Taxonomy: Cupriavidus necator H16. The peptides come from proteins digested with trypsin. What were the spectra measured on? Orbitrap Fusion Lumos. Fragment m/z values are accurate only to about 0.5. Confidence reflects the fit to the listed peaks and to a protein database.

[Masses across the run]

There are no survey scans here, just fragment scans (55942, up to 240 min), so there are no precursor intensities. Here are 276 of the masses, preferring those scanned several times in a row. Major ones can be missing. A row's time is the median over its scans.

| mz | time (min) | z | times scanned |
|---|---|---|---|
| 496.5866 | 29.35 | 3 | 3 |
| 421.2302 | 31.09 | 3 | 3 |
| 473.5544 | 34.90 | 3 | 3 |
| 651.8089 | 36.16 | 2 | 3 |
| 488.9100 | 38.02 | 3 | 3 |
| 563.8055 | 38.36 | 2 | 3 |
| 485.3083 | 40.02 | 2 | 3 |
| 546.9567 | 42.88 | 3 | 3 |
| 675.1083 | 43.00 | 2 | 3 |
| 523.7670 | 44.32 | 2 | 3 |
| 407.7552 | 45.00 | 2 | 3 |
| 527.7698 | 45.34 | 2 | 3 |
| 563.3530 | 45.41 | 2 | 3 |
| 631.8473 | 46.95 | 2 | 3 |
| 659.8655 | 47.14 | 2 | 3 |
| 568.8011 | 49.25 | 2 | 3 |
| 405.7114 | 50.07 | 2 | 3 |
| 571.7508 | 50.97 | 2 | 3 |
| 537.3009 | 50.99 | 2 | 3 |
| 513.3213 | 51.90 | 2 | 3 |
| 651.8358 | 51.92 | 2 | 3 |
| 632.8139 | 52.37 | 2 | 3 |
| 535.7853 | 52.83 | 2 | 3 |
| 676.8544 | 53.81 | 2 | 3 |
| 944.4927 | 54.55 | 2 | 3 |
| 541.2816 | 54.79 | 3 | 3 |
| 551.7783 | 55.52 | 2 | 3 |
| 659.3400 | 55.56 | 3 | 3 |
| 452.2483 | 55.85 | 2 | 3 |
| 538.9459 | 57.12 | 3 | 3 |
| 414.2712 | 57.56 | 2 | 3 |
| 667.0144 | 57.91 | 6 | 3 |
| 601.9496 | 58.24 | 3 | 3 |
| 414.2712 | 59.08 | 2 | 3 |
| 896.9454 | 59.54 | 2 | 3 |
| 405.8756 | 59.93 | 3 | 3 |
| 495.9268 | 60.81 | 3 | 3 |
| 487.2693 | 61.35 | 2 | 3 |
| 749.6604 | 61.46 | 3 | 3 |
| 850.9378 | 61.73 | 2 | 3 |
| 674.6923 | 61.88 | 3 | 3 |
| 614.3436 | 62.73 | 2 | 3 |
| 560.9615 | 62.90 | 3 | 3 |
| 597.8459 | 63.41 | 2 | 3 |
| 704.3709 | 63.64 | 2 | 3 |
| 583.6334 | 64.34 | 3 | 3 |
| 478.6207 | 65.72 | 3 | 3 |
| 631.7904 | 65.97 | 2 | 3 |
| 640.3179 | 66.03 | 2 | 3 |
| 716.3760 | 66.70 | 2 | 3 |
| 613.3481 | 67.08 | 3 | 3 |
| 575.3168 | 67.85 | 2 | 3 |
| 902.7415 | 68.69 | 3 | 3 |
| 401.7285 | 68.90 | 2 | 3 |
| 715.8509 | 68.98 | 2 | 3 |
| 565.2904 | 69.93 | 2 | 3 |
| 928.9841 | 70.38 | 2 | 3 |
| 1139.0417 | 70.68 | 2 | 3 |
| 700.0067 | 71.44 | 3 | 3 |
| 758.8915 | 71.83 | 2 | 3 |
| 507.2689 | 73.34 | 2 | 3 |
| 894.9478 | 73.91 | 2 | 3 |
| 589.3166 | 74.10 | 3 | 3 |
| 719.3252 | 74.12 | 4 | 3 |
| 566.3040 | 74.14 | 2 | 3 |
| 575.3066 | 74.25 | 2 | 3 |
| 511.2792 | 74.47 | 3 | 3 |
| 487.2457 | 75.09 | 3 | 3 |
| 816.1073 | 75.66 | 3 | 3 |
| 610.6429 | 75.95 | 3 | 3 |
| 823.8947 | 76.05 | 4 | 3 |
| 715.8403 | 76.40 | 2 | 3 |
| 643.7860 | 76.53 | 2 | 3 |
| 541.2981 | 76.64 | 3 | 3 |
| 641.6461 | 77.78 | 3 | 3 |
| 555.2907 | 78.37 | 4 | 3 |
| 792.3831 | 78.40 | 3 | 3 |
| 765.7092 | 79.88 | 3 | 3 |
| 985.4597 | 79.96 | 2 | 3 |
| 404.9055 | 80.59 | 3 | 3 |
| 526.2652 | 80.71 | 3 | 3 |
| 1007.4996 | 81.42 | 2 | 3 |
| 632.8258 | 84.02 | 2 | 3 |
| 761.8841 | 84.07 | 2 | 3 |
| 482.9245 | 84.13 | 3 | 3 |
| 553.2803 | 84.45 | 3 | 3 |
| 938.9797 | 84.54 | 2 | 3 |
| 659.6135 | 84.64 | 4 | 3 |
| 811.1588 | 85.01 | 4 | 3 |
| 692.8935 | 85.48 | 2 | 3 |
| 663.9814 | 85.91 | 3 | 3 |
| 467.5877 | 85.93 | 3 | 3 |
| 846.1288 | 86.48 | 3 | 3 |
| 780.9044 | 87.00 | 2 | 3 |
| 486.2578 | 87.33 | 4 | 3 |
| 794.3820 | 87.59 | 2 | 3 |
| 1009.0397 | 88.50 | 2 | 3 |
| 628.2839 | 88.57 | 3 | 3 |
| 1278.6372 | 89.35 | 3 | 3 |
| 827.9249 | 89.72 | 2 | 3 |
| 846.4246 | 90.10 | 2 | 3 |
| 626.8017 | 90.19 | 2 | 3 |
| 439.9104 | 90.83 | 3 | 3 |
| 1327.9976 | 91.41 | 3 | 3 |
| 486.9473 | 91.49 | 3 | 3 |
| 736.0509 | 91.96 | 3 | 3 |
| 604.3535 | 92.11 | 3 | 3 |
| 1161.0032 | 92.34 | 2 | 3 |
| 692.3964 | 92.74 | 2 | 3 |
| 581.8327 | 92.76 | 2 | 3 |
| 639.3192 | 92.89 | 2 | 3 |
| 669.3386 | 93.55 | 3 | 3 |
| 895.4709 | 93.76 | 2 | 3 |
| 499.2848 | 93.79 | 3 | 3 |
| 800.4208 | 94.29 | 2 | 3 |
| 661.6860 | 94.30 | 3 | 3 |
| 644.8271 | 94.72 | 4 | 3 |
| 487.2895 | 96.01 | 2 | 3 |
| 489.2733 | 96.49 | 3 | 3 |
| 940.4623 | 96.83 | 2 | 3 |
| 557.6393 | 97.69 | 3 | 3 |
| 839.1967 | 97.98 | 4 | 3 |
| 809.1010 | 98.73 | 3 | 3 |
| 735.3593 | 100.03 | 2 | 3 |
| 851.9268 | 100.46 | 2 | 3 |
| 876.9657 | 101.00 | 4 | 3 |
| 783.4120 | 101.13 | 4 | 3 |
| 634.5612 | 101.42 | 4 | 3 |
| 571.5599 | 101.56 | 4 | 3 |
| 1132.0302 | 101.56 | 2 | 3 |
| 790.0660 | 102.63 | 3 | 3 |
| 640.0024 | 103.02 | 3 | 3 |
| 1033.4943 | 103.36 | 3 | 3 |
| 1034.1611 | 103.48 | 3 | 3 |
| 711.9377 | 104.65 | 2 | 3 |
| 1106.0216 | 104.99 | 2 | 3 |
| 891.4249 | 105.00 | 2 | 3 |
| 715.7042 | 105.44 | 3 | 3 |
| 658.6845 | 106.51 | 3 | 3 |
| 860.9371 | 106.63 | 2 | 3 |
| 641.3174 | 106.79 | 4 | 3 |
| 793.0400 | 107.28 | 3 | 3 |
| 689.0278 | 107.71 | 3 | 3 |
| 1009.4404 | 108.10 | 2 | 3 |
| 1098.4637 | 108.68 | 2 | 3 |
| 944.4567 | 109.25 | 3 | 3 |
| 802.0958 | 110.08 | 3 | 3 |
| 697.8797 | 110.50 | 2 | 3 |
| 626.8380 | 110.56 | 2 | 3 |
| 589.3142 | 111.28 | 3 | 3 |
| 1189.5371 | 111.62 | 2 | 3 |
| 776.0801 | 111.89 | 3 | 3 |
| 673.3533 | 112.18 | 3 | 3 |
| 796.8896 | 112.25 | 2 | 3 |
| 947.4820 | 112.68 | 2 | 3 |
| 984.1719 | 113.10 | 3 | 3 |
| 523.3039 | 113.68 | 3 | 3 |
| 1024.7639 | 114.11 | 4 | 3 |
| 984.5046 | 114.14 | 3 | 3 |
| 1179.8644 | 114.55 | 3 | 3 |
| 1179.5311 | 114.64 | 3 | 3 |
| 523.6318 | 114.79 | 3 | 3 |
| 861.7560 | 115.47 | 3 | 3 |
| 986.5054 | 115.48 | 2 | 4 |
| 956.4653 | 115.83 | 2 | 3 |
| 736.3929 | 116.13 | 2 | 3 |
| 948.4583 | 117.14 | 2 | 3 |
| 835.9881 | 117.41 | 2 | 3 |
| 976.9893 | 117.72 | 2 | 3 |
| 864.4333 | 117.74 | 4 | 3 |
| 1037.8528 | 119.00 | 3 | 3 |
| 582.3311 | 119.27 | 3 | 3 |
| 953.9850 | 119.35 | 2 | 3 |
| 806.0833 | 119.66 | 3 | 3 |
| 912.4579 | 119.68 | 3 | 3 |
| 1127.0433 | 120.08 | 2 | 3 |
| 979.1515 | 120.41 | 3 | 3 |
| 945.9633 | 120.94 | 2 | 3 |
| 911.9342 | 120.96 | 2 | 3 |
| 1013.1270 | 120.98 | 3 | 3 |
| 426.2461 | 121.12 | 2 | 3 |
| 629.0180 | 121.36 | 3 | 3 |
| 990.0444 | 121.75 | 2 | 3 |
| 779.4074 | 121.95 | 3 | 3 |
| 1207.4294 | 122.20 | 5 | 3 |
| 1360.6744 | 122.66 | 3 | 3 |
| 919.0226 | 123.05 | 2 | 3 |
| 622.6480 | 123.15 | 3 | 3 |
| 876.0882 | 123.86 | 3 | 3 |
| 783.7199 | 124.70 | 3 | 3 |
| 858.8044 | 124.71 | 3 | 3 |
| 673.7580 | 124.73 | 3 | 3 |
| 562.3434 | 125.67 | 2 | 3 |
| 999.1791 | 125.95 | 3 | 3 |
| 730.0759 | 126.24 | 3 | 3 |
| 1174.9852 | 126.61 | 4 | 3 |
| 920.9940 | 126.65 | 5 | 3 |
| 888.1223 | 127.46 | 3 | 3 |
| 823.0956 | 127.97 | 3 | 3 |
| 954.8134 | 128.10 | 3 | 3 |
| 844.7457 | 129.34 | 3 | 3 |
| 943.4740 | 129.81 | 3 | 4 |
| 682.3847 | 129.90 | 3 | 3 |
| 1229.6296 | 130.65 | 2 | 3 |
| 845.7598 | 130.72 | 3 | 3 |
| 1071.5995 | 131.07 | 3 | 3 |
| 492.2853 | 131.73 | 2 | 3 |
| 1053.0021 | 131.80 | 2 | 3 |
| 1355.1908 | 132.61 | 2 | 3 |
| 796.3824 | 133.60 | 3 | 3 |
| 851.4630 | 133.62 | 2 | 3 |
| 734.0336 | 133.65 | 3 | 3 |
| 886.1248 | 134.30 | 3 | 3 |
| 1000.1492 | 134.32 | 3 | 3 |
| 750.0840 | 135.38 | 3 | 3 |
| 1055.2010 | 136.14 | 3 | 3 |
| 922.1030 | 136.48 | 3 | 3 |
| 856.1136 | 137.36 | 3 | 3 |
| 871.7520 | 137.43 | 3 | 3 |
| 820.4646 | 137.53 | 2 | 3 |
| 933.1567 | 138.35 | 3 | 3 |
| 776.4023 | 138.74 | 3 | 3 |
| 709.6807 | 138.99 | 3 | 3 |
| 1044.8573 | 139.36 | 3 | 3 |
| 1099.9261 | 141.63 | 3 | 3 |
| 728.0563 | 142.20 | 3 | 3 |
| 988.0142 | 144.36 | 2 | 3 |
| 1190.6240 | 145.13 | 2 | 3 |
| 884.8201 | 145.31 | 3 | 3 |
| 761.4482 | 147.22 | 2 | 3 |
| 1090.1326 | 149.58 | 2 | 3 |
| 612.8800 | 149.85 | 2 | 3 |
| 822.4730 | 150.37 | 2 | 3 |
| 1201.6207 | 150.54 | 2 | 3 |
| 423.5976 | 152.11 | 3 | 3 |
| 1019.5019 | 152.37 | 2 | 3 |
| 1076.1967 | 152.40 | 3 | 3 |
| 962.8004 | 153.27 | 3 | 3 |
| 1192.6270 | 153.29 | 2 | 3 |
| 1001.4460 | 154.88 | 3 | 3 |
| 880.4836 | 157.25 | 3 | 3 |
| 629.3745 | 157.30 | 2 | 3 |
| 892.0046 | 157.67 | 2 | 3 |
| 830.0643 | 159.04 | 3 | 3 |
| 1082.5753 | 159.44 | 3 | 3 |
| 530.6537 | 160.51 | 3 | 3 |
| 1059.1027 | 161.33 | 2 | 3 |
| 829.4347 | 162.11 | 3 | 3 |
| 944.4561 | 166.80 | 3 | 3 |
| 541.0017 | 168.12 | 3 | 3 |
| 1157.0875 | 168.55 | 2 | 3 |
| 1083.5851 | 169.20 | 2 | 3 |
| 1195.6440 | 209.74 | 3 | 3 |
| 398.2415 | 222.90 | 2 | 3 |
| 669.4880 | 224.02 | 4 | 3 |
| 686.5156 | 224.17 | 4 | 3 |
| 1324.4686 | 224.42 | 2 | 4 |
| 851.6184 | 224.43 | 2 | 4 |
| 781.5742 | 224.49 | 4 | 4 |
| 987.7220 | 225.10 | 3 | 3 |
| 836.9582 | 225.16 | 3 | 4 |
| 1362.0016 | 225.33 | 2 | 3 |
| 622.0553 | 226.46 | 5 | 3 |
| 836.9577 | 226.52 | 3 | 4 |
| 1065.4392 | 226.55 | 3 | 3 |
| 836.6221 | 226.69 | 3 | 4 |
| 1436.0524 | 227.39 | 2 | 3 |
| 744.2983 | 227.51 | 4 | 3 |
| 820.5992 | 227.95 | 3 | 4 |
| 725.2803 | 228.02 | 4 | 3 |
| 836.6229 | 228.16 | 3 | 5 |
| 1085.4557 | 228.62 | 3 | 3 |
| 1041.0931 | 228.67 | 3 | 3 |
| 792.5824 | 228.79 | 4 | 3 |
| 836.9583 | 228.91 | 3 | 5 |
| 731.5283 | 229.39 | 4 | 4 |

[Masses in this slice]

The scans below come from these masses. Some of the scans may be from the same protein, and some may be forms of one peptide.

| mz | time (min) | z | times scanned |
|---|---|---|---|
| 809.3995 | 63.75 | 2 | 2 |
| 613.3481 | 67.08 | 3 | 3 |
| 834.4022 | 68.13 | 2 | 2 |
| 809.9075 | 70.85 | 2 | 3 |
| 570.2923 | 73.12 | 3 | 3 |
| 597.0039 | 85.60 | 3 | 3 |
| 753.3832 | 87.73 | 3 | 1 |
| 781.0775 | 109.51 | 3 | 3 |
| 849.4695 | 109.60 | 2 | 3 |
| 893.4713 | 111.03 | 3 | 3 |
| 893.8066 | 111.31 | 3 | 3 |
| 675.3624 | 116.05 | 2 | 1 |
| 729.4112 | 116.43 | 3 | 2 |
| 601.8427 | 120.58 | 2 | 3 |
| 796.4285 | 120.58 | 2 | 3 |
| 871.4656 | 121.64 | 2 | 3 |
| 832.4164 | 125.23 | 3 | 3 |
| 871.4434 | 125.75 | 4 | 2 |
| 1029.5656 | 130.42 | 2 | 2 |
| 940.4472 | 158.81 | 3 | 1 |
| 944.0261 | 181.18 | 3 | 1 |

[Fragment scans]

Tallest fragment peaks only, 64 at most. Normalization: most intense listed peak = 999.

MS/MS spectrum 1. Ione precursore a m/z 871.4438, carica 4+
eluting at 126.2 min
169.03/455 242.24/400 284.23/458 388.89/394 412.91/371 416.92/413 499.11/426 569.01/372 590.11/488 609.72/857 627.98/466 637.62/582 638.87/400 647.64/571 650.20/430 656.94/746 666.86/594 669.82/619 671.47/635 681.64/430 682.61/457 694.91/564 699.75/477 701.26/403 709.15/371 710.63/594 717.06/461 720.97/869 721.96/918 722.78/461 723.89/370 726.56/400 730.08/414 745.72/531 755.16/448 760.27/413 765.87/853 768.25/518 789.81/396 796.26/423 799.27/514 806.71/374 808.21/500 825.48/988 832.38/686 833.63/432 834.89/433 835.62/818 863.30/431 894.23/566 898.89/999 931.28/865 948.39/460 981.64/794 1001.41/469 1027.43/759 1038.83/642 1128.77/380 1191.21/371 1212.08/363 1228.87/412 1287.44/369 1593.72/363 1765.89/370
Peptide: not identified

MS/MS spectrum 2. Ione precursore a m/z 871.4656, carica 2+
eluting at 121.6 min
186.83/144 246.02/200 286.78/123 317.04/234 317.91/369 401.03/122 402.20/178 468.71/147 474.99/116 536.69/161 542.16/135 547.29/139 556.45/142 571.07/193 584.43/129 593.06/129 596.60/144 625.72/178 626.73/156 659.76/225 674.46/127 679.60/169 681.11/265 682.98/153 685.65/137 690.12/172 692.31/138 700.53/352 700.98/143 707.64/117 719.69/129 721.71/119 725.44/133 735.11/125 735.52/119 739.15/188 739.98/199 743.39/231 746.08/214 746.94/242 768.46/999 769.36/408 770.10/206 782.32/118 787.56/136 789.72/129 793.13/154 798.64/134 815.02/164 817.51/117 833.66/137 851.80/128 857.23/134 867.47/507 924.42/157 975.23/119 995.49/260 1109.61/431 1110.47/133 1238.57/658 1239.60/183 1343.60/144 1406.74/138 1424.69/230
Peptide: GFLDAEGGQVPVAALAAR
Conf.: 99%
Also possible: nothing close
Fragment matches:
ion	m/z
y8	768.46
y13	1238.57
y9	867.47
y12	1109.61
y8 isotope	769.36
b3	317.91
y10	995.49
y3	317.04
y15	1424.69
y2	246.02
y13 isotope	1239.60
b7	690.12
b2-H2O	186.83
b9-H2O	857.23
y12 isotope	1110.47

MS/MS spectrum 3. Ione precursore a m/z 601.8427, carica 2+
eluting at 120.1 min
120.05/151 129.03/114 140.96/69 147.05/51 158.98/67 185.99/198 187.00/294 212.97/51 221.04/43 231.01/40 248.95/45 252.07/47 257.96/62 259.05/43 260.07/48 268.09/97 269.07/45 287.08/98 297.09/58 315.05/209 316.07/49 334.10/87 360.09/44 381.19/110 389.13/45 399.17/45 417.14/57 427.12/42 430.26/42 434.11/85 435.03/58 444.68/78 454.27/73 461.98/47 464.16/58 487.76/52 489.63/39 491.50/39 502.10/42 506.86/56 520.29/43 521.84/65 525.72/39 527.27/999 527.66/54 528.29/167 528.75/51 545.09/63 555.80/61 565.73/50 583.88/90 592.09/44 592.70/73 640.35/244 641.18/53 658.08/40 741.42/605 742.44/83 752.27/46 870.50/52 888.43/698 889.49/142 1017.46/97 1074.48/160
Peptide: GAGEFTLPGLLK
Conf.: 99%
Also possible: nothing close
Fragment matches:
ion	m/z
y5	527.27
y8	888.43
y7	741.42
y6	640.35
b4	315.05
b3	185.99
y10	1074.48
F immonium	120.05
y8 isotope	889.49
b2 or y1-H2O	129.03
a4	287.08
y9	1017.46
a5	434.11
y7 isotope	742.44
y8++	444.68
b6-H2O	545.09
b4-H2O	297.09
y6 isotope	641.18
y8-H2O	870.50
y1	147.05
y2	260.07
b5	461.98
y4	430.26

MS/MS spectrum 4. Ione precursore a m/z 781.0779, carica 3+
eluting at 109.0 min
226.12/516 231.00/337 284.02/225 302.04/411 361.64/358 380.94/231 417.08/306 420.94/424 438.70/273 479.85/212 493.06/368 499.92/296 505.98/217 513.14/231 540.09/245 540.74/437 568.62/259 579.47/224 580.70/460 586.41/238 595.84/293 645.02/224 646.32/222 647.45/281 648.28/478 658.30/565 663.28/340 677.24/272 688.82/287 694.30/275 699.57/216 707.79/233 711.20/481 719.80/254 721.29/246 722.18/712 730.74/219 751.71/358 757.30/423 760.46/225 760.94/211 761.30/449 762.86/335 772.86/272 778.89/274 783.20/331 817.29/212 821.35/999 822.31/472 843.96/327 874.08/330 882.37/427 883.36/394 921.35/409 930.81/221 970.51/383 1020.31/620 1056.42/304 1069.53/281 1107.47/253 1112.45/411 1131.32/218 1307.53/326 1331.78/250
Peptide: TEAPLRDVPQTVNVVTAEVM[+15.9949]R
Conf.: 99%
Also possible: nothing close
Fragment matches:
ion	m/z
y7	821.35
y6	722.18
y18++	1020.31
b13++	711.20
y17+++	648.28
y7 isotope	822.31
b14++	761.30
b8	882.37
b3	302.04
y6++	361.64
b2	231.00
b7	783.20
b12	1307.53
y19++	1056.42
b11-H2O++	595.84
b10	1107.47
y13-H2O++	721.29
b3-H2O	284.02
y13++	730.74

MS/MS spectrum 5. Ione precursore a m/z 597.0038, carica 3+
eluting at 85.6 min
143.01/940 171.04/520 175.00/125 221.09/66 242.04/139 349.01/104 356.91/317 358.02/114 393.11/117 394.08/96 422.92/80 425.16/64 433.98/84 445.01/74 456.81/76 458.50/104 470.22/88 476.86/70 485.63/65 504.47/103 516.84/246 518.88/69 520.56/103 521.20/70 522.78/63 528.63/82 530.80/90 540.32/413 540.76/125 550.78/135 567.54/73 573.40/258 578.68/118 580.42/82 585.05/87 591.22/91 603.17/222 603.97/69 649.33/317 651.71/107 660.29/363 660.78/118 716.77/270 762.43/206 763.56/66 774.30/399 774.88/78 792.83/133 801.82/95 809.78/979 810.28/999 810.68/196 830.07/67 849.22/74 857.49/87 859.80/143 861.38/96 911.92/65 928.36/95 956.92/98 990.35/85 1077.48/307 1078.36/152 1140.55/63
Peptide: AVADINKSEVIKQFAR
Conf.: 99%
Also possible: nothing close
Fragment matches:
ion	m/z
y14++	810.28
a2	143.01
b2	171.04
y14+++	540.32
y13++	774.30
y11++	660.29
y5	649.33
b7++ or b4	356.91
y9	1077.48
y12++	716.77
y15+++	573.40
y13+++	516.84
y10++	603.17
y6	762.43
y9 isotope	1078.36
y15++	859.80
b3	242.04
y1	175.00
y3	393.11
y7	861.38
b9	928.36
prec-H2O+++	591.22
b5	470.22
y8	990.35
y4	521.20
y6 isotope	763.56
b11	1140.55

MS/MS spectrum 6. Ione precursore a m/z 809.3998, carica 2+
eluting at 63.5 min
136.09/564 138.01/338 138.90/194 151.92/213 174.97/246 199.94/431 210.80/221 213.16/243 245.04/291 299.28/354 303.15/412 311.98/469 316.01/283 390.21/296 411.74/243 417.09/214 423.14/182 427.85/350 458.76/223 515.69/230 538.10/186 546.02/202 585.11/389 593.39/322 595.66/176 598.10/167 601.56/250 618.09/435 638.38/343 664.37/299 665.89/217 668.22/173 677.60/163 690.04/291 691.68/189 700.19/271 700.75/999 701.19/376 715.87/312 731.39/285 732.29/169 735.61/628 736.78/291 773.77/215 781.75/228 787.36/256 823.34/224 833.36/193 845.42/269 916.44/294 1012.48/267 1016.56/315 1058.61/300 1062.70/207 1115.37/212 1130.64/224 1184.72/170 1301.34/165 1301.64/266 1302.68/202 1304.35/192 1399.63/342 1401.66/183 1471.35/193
Peptide: AM[+15.9949]PDGDVALSLNDKR
Conf.: 98%
Also possible: nothing close
Fragment matches:
ion	m/z
y13++	700.75
y2	303.15
b6-H2O	585.11
y13	1399.63
y8	916.44
b3	316.01
y7	845.42
y1	174.97
y10	1130.64
y8++	458.76
y14++	773.77
y7++	423.14

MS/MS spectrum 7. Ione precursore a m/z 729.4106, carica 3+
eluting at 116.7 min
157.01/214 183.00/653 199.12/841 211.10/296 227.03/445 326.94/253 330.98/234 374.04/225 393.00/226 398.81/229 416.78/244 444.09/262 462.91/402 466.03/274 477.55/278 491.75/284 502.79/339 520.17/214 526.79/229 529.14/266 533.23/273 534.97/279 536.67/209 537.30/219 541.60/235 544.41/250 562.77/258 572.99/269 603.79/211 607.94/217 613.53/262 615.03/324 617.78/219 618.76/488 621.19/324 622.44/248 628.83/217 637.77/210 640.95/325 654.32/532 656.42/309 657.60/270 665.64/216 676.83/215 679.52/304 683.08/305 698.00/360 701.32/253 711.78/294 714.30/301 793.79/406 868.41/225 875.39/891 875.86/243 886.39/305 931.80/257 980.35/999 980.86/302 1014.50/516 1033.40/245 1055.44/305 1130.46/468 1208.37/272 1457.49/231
Peptide: ILPIYEGTTAIQANDLIGRK
Conf.: 90%
Also possible: nothing close
Fragment matches:
ion	m/z
y18++	980.35
y16++	875.39
a2	199.12
y18+++	654.32
y9	1014.50
b2	227.03
y15++	793.79
y8	886.39
y17++	931.80
y6	701.32
y8-H2O	868.41

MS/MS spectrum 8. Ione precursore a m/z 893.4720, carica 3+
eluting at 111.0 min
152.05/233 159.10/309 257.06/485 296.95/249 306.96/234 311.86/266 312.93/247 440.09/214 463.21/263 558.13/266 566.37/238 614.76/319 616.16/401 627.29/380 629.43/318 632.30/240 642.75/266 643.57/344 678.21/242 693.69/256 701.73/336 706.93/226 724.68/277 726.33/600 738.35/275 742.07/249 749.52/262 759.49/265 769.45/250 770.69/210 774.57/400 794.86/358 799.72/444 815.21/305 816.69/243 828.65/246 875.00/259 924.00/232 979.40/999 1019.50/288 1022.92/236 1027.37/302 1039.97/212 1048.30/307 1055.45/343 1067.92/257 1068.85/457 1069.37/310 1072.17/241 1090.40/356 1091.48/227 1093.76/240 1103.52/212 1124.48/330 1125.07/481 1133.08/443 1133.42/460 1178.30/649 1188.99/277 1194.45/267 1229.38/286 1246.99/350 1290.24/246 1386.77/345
Peptide: VSVQQYQTDLANAGLAGHVVGPQAVR
Conf.: 90%
Also possible: nothing close
Fragment matches:
ion	m/z
y7	726.33
y22++	1133.42
y21++	1068.85
y19+++	616.16
y6	627.29
b15++	794.86
y11	1090.40
y24++	1246.99
b21++	1055.45
a2	159.10
y17++ or b7-H2O	815.21
y10	1019.50
b14++	738.35
y25++	1290.24
y11 isotope	1091.48
b22++	1103.52

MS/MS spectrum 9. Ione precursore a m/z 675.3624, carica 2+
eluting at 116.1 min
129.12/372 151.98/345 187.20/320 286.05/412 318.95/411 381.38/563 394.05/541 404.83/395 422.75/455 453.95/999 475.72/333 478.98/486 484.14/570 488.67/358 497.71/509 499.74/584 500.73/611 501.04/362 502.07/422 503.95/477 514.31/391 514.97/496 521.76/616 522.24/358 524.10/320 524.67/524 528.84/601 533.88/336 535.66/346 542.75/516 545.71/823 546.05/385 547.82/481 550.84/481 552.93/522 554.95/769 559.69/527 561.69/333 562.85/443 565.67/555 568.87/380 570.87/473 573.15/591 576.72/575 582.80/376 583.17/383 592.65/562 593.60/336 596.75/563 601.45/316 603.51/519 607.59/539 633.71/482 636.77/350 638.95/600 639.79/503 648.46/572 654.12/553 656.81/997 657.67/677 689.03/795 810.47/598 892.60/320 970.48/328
Peptide: TALNPNLEPAGPR
Conf.: 40%
Also possible: nothing close
Fragment matches:
ion	m/z
b3	286.05

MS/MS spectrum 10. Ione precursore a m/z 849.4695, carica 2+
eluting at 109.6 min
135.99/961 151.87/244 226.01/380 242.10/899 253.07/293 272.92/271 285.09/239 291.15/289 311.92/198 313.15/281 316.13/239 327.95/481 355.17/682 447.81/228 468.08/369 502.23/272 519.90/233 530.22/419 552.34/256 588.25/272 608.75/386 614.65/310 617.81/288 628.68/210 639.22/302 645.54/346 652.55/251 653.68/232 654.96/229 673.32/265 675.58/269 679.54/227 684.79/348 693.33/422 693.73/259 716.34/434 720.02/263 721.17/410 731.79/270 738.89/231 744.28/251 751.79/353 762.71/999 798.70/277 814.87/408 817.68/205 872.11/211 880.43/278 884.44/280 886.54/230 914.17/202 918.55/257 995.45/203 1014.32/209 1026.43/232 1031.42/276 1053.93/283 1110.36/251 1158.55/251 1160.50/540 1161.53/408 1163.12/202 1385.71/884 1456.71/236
Peptide: GALAPQEISTEVLIEK
Conf.: 70%
Also possible: nothing close
Fragment matches:
ion	m/z
b3	242.10
y12	1385.71
y10	1160.50
y12++	693.33
y10 isotope	1161.53
a7	639.22
b4	313.15
y9	1031.42
y4	502.23
y13-H2O++	720.02
y8	918.55
a4	285.09
y13	1456.71

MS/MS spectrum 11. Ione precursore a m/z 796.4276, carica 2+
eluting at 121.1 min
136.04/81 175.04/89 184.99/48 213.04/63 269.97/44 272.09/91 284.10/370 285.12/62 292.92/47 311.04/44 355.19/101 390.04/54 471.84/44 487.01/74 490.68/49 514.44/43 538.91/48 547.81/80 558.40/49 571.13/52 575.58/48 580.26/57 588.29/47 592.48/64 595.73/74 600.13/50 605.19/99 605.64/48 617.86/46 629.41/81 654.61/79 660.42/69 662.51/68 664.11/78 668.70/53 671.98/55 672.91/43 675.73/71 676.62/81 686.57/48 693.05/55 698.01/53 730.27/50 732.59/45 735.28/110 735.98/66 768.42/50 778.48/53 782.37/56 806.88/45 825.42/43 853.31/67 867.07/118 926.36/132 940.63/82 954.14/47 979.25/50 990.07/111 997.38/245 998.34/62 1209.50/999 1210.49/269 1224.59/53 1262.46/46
Peptide: IGLVPDAGSTYFVPR
Conf.: 99%
Also possible: nothing close
Fragment matches:
ion	m/z
y11	1209.50
b3	284.10
y11 isotope	1210.49
y9	997.38
y8	926.36
a4	355.19
y11++	605.19
y2	272.09
y1	175.04
Y immonium	136.04
y10-H2O++	547.81
y9 isotope	998.34
y6	782.37

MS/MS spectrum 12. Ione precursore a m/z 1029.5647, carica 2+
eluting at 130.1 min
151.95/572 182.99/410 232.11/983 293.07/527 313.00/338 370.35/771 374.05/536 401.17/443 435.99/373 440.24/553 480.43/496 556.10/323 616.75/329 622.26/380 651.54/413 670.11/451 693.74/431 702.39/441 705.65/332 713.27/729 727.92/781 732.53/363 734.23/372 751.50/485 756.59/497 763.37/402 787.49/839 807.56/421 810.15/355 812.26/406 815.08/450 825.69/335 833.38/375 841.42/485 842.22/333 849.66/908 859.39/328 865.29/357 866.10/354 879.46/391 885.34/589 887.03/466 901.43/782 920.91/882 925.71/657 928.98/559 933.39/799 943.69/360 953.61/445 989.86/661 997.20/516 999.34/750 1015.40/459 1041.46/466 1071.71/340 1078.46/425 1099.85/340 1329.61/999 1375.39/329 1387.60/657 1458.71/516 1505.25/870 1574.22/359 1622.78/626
Peptide: ILPIYEGTTAIQANDLIGR
Conf.: 90%
Also possible: nothing close
Fragment matches:
ion	m/z
y13	1329.61
y2	232.11
y9	999.34
y4-H2O	440.24
y14	1458.71

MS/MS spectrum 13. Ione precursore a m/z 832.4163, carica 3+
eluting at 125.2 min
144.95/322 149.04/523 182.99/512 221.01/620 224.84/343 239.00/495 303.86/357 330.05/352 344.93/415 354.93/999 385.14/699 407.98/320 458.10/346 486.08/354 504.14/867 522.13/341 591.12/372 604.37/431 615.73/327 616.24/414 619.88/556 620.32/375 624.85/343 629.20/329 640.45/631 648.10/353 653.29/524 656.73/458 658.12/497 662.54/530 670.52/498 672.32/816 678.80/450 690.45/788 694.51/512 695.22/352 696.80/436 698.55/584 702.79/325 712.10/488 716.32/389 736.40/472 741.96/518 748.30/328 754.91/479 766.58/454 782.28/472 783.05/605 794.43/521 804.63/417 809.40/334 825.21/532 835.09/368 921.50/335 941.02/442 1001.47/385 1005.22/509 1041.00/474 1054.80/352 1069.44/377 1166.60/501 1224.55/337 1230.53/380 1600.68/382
Peptide: TAESDIVDGLTVGADDYM[+15.9949]LKPIR
Conf.: 90%
Also possible: nothing close
Fragment matches:
ion	m/z
b5	504.14
y3	385.14
y9	1166.60
y14++	804.63
b7	716.32
b10	1001.47
y11++	648.10
y13++	748.30
a2 or y2++	144.95

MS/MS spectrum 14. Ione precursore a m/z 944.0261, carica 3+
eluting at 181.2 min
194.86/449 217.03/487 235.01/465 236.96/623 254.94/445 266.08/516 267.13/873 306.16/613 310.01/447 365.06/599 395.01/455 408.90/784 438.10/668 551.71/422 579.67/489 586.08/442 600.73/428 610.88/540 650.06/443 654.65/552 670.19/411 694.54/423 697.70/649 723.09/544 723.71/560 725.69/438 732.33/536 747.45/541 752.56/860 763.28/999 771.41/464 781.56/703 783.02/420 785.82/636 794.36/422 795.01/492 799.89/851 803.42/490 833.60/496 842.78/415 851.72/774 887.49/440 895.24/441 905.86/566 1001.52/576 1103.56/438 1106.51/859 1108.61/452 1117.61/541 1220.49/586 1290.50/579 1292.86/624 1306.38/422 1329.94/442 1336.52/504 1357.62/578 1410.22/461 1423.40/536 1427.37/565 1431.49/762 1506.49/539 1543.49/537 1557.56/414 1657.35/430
Peptide: no confident match

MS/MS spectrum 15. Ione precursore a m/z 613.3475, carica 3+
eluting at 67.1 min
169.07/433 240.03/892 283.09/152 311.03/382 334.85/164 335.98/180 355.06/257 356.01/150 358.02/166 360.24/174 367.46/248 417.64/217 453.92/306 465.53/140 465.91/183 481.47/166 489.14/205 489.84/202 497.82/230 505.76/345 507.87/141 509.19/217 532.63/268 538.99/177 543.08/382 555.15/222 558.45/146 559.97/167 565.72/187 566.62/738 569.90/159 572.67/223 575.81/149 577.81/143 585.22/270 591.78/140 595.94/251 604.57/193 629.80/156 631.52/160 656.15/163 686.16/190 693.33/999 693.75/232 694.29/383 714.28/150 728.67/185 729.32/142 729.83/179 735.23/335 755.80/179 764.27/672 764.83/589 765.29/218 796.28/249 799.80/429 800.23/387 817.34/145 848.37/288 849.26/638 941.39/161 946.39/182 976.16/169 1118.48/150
Peptide: AAPAAAPVARPLKDTFNK
Conf.: 90%
Also possible: nothing close
Fragment matches:
ion	m/z
y12++	693.33
b3	240.03
y14++	764.27
y15++	799.80
b4	311.03
y16++ or y7-NH3	848.37
y4	509.19
y9++	559.97
y9	1118.48
y13++	729.32

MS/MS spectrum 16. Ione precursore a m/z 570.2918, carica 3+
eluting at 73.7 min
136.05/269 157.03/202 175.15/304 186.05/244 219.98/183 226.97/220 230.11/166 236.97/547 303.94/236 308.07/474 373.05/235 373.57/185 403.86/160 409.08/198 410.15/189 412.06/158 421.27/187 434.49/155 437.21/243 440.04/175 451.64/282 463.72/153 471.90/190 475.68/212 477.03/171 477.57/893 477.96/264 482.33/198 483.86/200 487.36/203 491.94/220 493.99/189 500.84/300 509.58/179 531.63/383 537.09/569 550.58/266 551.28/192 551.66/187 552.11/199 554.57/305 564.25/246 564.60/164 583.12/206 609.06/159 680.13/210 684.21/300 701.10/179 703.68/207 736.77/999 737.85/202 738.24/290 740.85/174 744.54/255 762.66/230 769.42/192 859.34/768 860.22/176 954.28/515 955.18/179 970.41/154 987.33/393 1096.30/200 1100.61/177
Peptide: VHADDALQDEAGKLAR
Conf.: 99%
Also possible: nothing close
Fragment matches:
ion	m/z
y14++	736.77
y8	859.34
b2	236.97
b3	308.07
y9	987.33
y1	175.15
y10++	550.58
y7	744.54
prec-H2O+++	564.25
b11++	583.12
y4	487.36
y1-H2O	157.03
y10	1100.61
y8 isotope	860.22
b6	609.06

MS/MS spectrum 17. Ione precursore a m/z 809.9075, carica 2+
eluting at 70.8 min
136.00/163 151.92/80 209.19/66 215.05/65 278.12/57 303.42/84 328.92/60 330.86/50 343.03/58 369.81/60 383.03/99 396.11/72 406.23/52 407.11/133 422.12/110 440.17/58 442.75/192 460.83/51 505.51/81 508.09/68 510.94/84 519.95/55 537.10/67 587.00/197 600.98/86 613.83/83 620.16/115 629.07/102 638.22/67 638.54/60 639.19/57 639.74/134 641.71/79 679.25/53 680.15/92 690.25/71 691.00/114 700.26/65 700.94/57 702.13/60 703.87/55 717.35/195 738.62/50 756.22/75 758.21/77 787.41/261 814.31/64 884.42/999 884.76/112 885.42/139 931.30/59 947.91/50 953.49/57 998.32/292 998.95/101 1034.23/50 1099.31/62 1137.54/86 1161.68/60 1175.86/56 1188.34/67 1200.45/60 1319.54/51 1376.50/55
Peptide: ELGTGYNPPNAVSATK
Conf.: 99%
Also possible: nothing close
Fragment matches:
ion	m/z
y9	884.42
y10	998.32
y8	787.41
b7-H2O	717.35
y9++	442.75
Y immonium	136.00
y14-H2O++	680.15
y12-H2O++	600.98
y5	505.51
b8-H2O	814.31
y11	1161.68
b5-H2O	440.17
y4	406.23

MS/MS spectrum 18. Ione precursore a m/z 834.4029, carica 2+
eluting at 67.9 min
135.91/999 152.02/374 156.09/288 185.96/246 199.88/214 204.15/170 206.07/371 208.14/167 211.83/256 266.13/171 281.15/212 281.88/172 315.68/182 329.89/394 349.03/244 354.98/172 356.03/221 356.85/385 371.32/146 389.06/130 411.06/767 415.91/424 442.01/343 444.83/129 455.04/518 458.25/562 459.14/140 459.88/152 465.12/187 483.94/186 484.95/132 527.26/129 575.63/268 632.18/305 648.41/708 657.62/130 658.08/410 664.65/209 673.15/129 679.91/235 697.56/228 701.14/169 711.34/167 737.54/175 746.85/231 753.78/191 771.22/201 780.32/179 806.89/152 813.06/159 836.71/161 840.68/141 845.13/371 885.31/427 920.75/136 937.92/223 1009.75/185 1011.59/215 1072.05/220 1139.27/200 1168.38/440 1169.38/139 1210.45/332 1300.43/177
Peptide: EGGGQAPDAGADLASPVR
Conf.: 90%
Also possible: nothing close
Fragment matches:
ion	m/z
b5-H2O	411.06
y4	458.25
y12	1168.38
y9	885.31
b14	1210.45
b13	1139.27
y3	371.32
y4 isotope	459.14
y12 isotope	1169.38

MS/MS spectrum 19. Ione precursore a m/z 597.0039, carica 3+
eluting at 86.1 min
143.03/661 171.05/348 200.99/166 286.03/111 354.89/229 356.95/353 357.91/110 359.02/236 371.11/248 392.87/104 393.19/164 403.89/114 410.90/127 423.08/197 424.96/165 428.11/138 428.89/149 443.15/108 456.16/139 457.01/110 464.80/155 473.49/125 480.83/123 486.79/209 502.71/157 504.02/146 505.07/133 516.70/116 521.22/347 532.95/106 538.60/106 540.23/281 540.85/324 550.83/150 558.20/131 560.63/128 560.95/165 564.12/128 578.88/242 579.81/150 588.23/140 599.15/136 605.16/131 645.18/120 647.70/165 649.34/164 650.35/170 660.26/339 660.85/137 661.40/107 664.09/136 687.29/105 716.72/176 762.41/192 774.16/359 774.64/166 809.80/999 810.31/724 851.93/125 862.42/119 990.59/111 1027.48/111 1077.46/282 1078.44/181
Same precursor as scan 5. The peaks in common include scan 5's y4, y5, y6, y8, y9, y11++, y13++ and y14++.
Peptide: AVADINKSEVIKQFAR
Conf.: 99%
Also possible: nothing close
Fragment matches:
ion	m/z
y14++	809.80
a2	143.03
y13++	774.16
b7++	356.95
b2	171.05
y4	521.22
y11++	660.26
y9	1077.46
y6	762.41
y9 isotope	1078.44
y3	393.19
y5	649.34
b9++	464.80
y8	990.59
b10	1027.48

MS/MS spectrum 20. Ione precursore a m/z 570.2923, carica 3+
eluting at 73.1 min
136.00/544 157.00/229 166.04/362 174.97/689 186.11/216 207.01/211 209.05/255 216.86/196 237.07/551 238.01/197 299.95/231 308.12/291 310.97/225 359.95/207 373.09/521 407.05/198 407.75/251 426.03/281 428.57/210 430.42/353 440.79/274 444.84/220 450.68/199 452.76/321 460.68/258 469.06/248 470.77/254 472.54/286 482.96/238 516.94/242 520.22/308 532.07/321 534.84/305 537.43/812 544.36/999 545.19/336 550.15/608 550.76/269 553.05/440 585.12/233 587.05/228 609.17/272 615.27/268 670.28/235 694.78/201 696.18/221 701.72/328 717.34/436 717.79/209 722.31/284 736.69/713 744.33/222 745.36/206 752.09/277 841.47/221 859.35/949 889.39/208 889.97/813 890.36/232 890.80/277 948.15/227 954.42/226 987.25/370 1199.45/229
Same precursor as scan 16. Shared peaks include that scan's b3, b6, y1, y7, y8, y9, y10++ and y14++.
Peptide: VHADDALQDEAGKLAR
Conf.: 99%
Also possible: nothing close
Fragment matches:
ion	m/z
y5	544.36
y8	859.35
y15+++	537.43
y14++	736.69
y1	174.97
b2	237.07
y9	987.25
y8++	430.42
y5 isotope	545.19
y13++	701.72
b5-H2O	520.22
b3	308.12
b7	722.31
b8++	426.03
b6	609.17
y10++	550.76
y6	615.27
a2	209.05
y1-H2O	157.00
y7	744.33

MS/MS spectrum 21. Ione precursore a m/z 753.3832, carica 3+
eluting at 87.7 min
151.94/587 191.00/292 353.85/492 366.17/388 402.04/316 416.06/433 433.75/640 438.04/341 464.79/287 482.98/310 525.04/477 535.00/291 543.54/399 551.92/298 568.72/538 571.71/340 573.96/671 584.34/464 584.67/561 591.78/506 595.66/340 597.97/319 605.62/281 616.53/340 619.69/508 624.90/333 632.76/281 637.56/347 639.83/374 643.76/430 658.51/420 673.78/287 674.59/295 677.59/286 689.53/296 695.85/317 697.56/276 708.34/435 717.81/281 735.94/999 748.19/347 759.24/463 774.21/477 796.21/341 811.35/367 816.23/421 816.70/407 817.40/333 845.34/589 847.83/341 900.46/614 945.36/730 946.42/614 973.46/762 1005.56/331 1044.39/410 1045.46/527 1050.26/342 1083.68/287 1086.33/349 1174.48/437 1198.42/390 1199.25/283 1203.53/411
Peptide: not identified

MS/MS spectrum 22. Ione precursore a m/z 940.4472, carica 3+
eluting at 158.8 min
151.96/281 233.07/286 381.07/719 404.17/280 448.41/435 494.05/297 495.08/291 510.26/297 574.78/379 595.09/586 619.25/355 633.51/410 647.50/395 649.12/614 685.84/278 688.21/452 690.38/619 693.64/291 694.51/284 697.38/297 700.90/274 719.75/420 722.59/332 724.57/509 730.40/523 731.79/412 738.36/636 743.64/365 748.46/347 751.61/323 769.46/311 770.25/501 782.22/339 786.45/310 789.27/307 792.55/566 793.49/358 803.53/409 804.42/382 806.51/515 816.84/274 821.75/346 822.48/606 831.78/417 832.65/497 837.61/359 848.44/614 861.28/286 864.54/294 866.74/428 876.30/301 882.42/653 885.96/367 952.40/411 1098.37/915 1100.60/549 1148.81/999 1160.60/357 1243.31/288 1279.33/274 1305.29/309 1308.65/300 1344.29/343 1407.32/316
Peptide: no reliable match

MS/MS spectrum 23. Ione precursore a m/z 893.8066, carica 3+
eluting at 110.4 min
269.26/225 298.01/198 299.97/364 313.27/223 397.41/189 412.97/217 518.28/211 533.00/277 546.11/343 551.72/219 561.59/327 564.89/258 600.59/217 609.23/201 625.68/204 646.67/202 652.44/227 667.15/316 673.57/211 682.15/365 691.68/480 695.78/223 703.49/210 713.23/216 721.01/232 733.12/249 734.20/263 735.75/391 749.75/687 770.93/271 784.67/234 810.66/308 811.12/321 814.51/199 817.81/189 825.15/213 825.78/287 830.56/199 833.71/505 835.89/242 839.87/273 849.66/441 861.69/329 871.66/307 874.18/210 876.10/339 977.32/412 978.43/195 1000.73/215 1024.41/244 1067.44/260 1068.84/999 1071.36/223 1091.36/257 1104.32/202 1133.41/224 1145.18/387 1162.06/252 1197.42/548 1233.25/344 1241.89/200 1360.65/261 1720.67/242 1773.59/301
Peptide: VSVQQYQTDLANAGLAGHVVGPQAVR isolated at M+1
Conf.: 40%
Also possible: nothing close
Fragment matches:
ion	m/z
y23++	1197.42
b7	833.71
b19++	977.32
y11++	546.11
y8	825.78
y22++	1133.41
b16++	830.56
b4-NH3	397.41

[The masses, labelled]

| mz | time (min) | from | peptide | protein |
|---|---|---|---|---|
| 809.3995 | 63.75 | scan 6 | AM[+15.9949]PDGDVALSLNDKR | dnaN |
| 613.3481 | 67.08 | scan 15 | AAPAAAPVARPLKDTFNK | DNA-binding protein (Q0K1T6) |
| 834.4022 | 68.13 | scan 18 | EGGGQAPDAGADLASPVR | Vitamin B12-dependent ribonucleotide reductase (A0AAE6DGN4) |
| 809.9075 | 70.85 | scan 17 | ELGTGYNPPNAVSATK | a variant or close relative of PHG126 |
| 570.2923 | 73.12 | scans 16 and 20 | VHADDALQDEAGKLAR | 2-(1,2-epoxy-1,2-dihydrophenyl)acetyl-CoA isomerase (Q0K5S0) |
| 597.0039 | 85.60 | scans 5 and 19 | AVADINKSEVIKQFAR | rpsO |
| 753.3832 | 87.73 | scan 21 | unknown | - |
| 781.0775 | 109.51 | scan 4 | TEAPLRDVPQTVNVVTAEVM[+15.9949]R | PHG126 |
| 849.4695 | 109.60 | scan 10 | GALAPQEISTEVLIEK (uncertain) | Vitamin B12-dependent ribonucleotide reductase (A0AAE6DGN4), if the peptide is right |
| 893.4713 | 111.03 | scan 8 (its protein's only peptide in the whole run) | VSVQQYQTDLANAGLAGHVVGPQAVR | sun2 (rests on one peptide) |
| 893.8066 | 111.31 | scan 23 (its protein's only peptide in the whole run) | VSVQQYQTDLANAGLAGHVVGPQAVR isolated at M+1 (only a guess) | sun2, if the peptide is right (rests on one peptide) |
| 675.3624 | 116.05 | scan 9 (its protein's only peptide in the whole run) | TALNPNLEPAGPR (only a guess) | trhO, if the peptide is right (rests on one peptide) |
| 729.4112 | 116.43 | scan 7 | ILPIYEGTTAIQANDLIGRK | 3-methylmercaptopropionyl-CoA dehydrogenase (Q0KDF8) |
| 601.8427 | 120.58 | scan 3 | GAGEFTLPGLLK | DNA-binding protein (Q0K1T6) |
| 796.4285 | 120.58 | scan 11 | IGLVPDAGSTYFVPR | 2-(1,2-epoxy-1,2-dihydrophenyl)acetyl-CoA isomerase (Q0K5S0) |
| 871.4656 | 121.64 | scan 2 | GFLDAEGGQVPVAALAAR | Vitamin B12-dependent ribonucleotide reductase (A0AAE6DGN4) |
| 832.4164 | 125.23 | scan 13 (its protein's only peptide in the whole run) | TAESDIVDGLTVGADDYM[+15.9949]LKPIR | Response regulator transcription factor (Q0JZ45) (rests on one peptide) |
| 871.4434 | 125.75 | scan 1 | unknown | - |
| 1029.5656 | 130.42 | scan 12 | ILPIYEGTTAIQANDLIGR | 3-methylmercaptopropionyl-CoA dehydrogenase (Q0KDF8) |
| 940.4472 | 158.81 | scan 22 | unknown | - |
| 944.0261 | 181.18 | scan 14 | unknown | - |

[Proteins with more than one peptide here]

- Scans 2 and 18: 2 peptides of Vitamin B12-dependent ribonucleotide reductase (E6A55_12260, A0AAE6DGN4). These scans cover residues 748-765 and 770-787 of its 827 residues. Scan 10 may belong here too.
- Scans 3 and 15: 2 peptides of DNA-binding protein (H16_B1248, Q0K1T6). These scans cover residues 40-57 and 94-105 of its 152 residues.
- Scans 4 and 17: 2 peptides of Probable ferrisiderophore receptor protein, TonB dependent (PHG126, Q7WXJ8) or of its close relatives.
- Scans 7 and 12: 2 peptides of 3-methylmercaptopropionyl-CoA dehydrogenase (H16_A0816, Q0KDF8). These scans cover residues 434-453 of its 594 residues.
- Scans 11, 16 and 20: 2 peptides of 2-(1,2-epoxy-1,2-dihydrophenyl)acetyl-CoA isomerase (H16_A3593, Q0K5S0). These scans cover residues 136-150 and 181-196 of its 259 residues.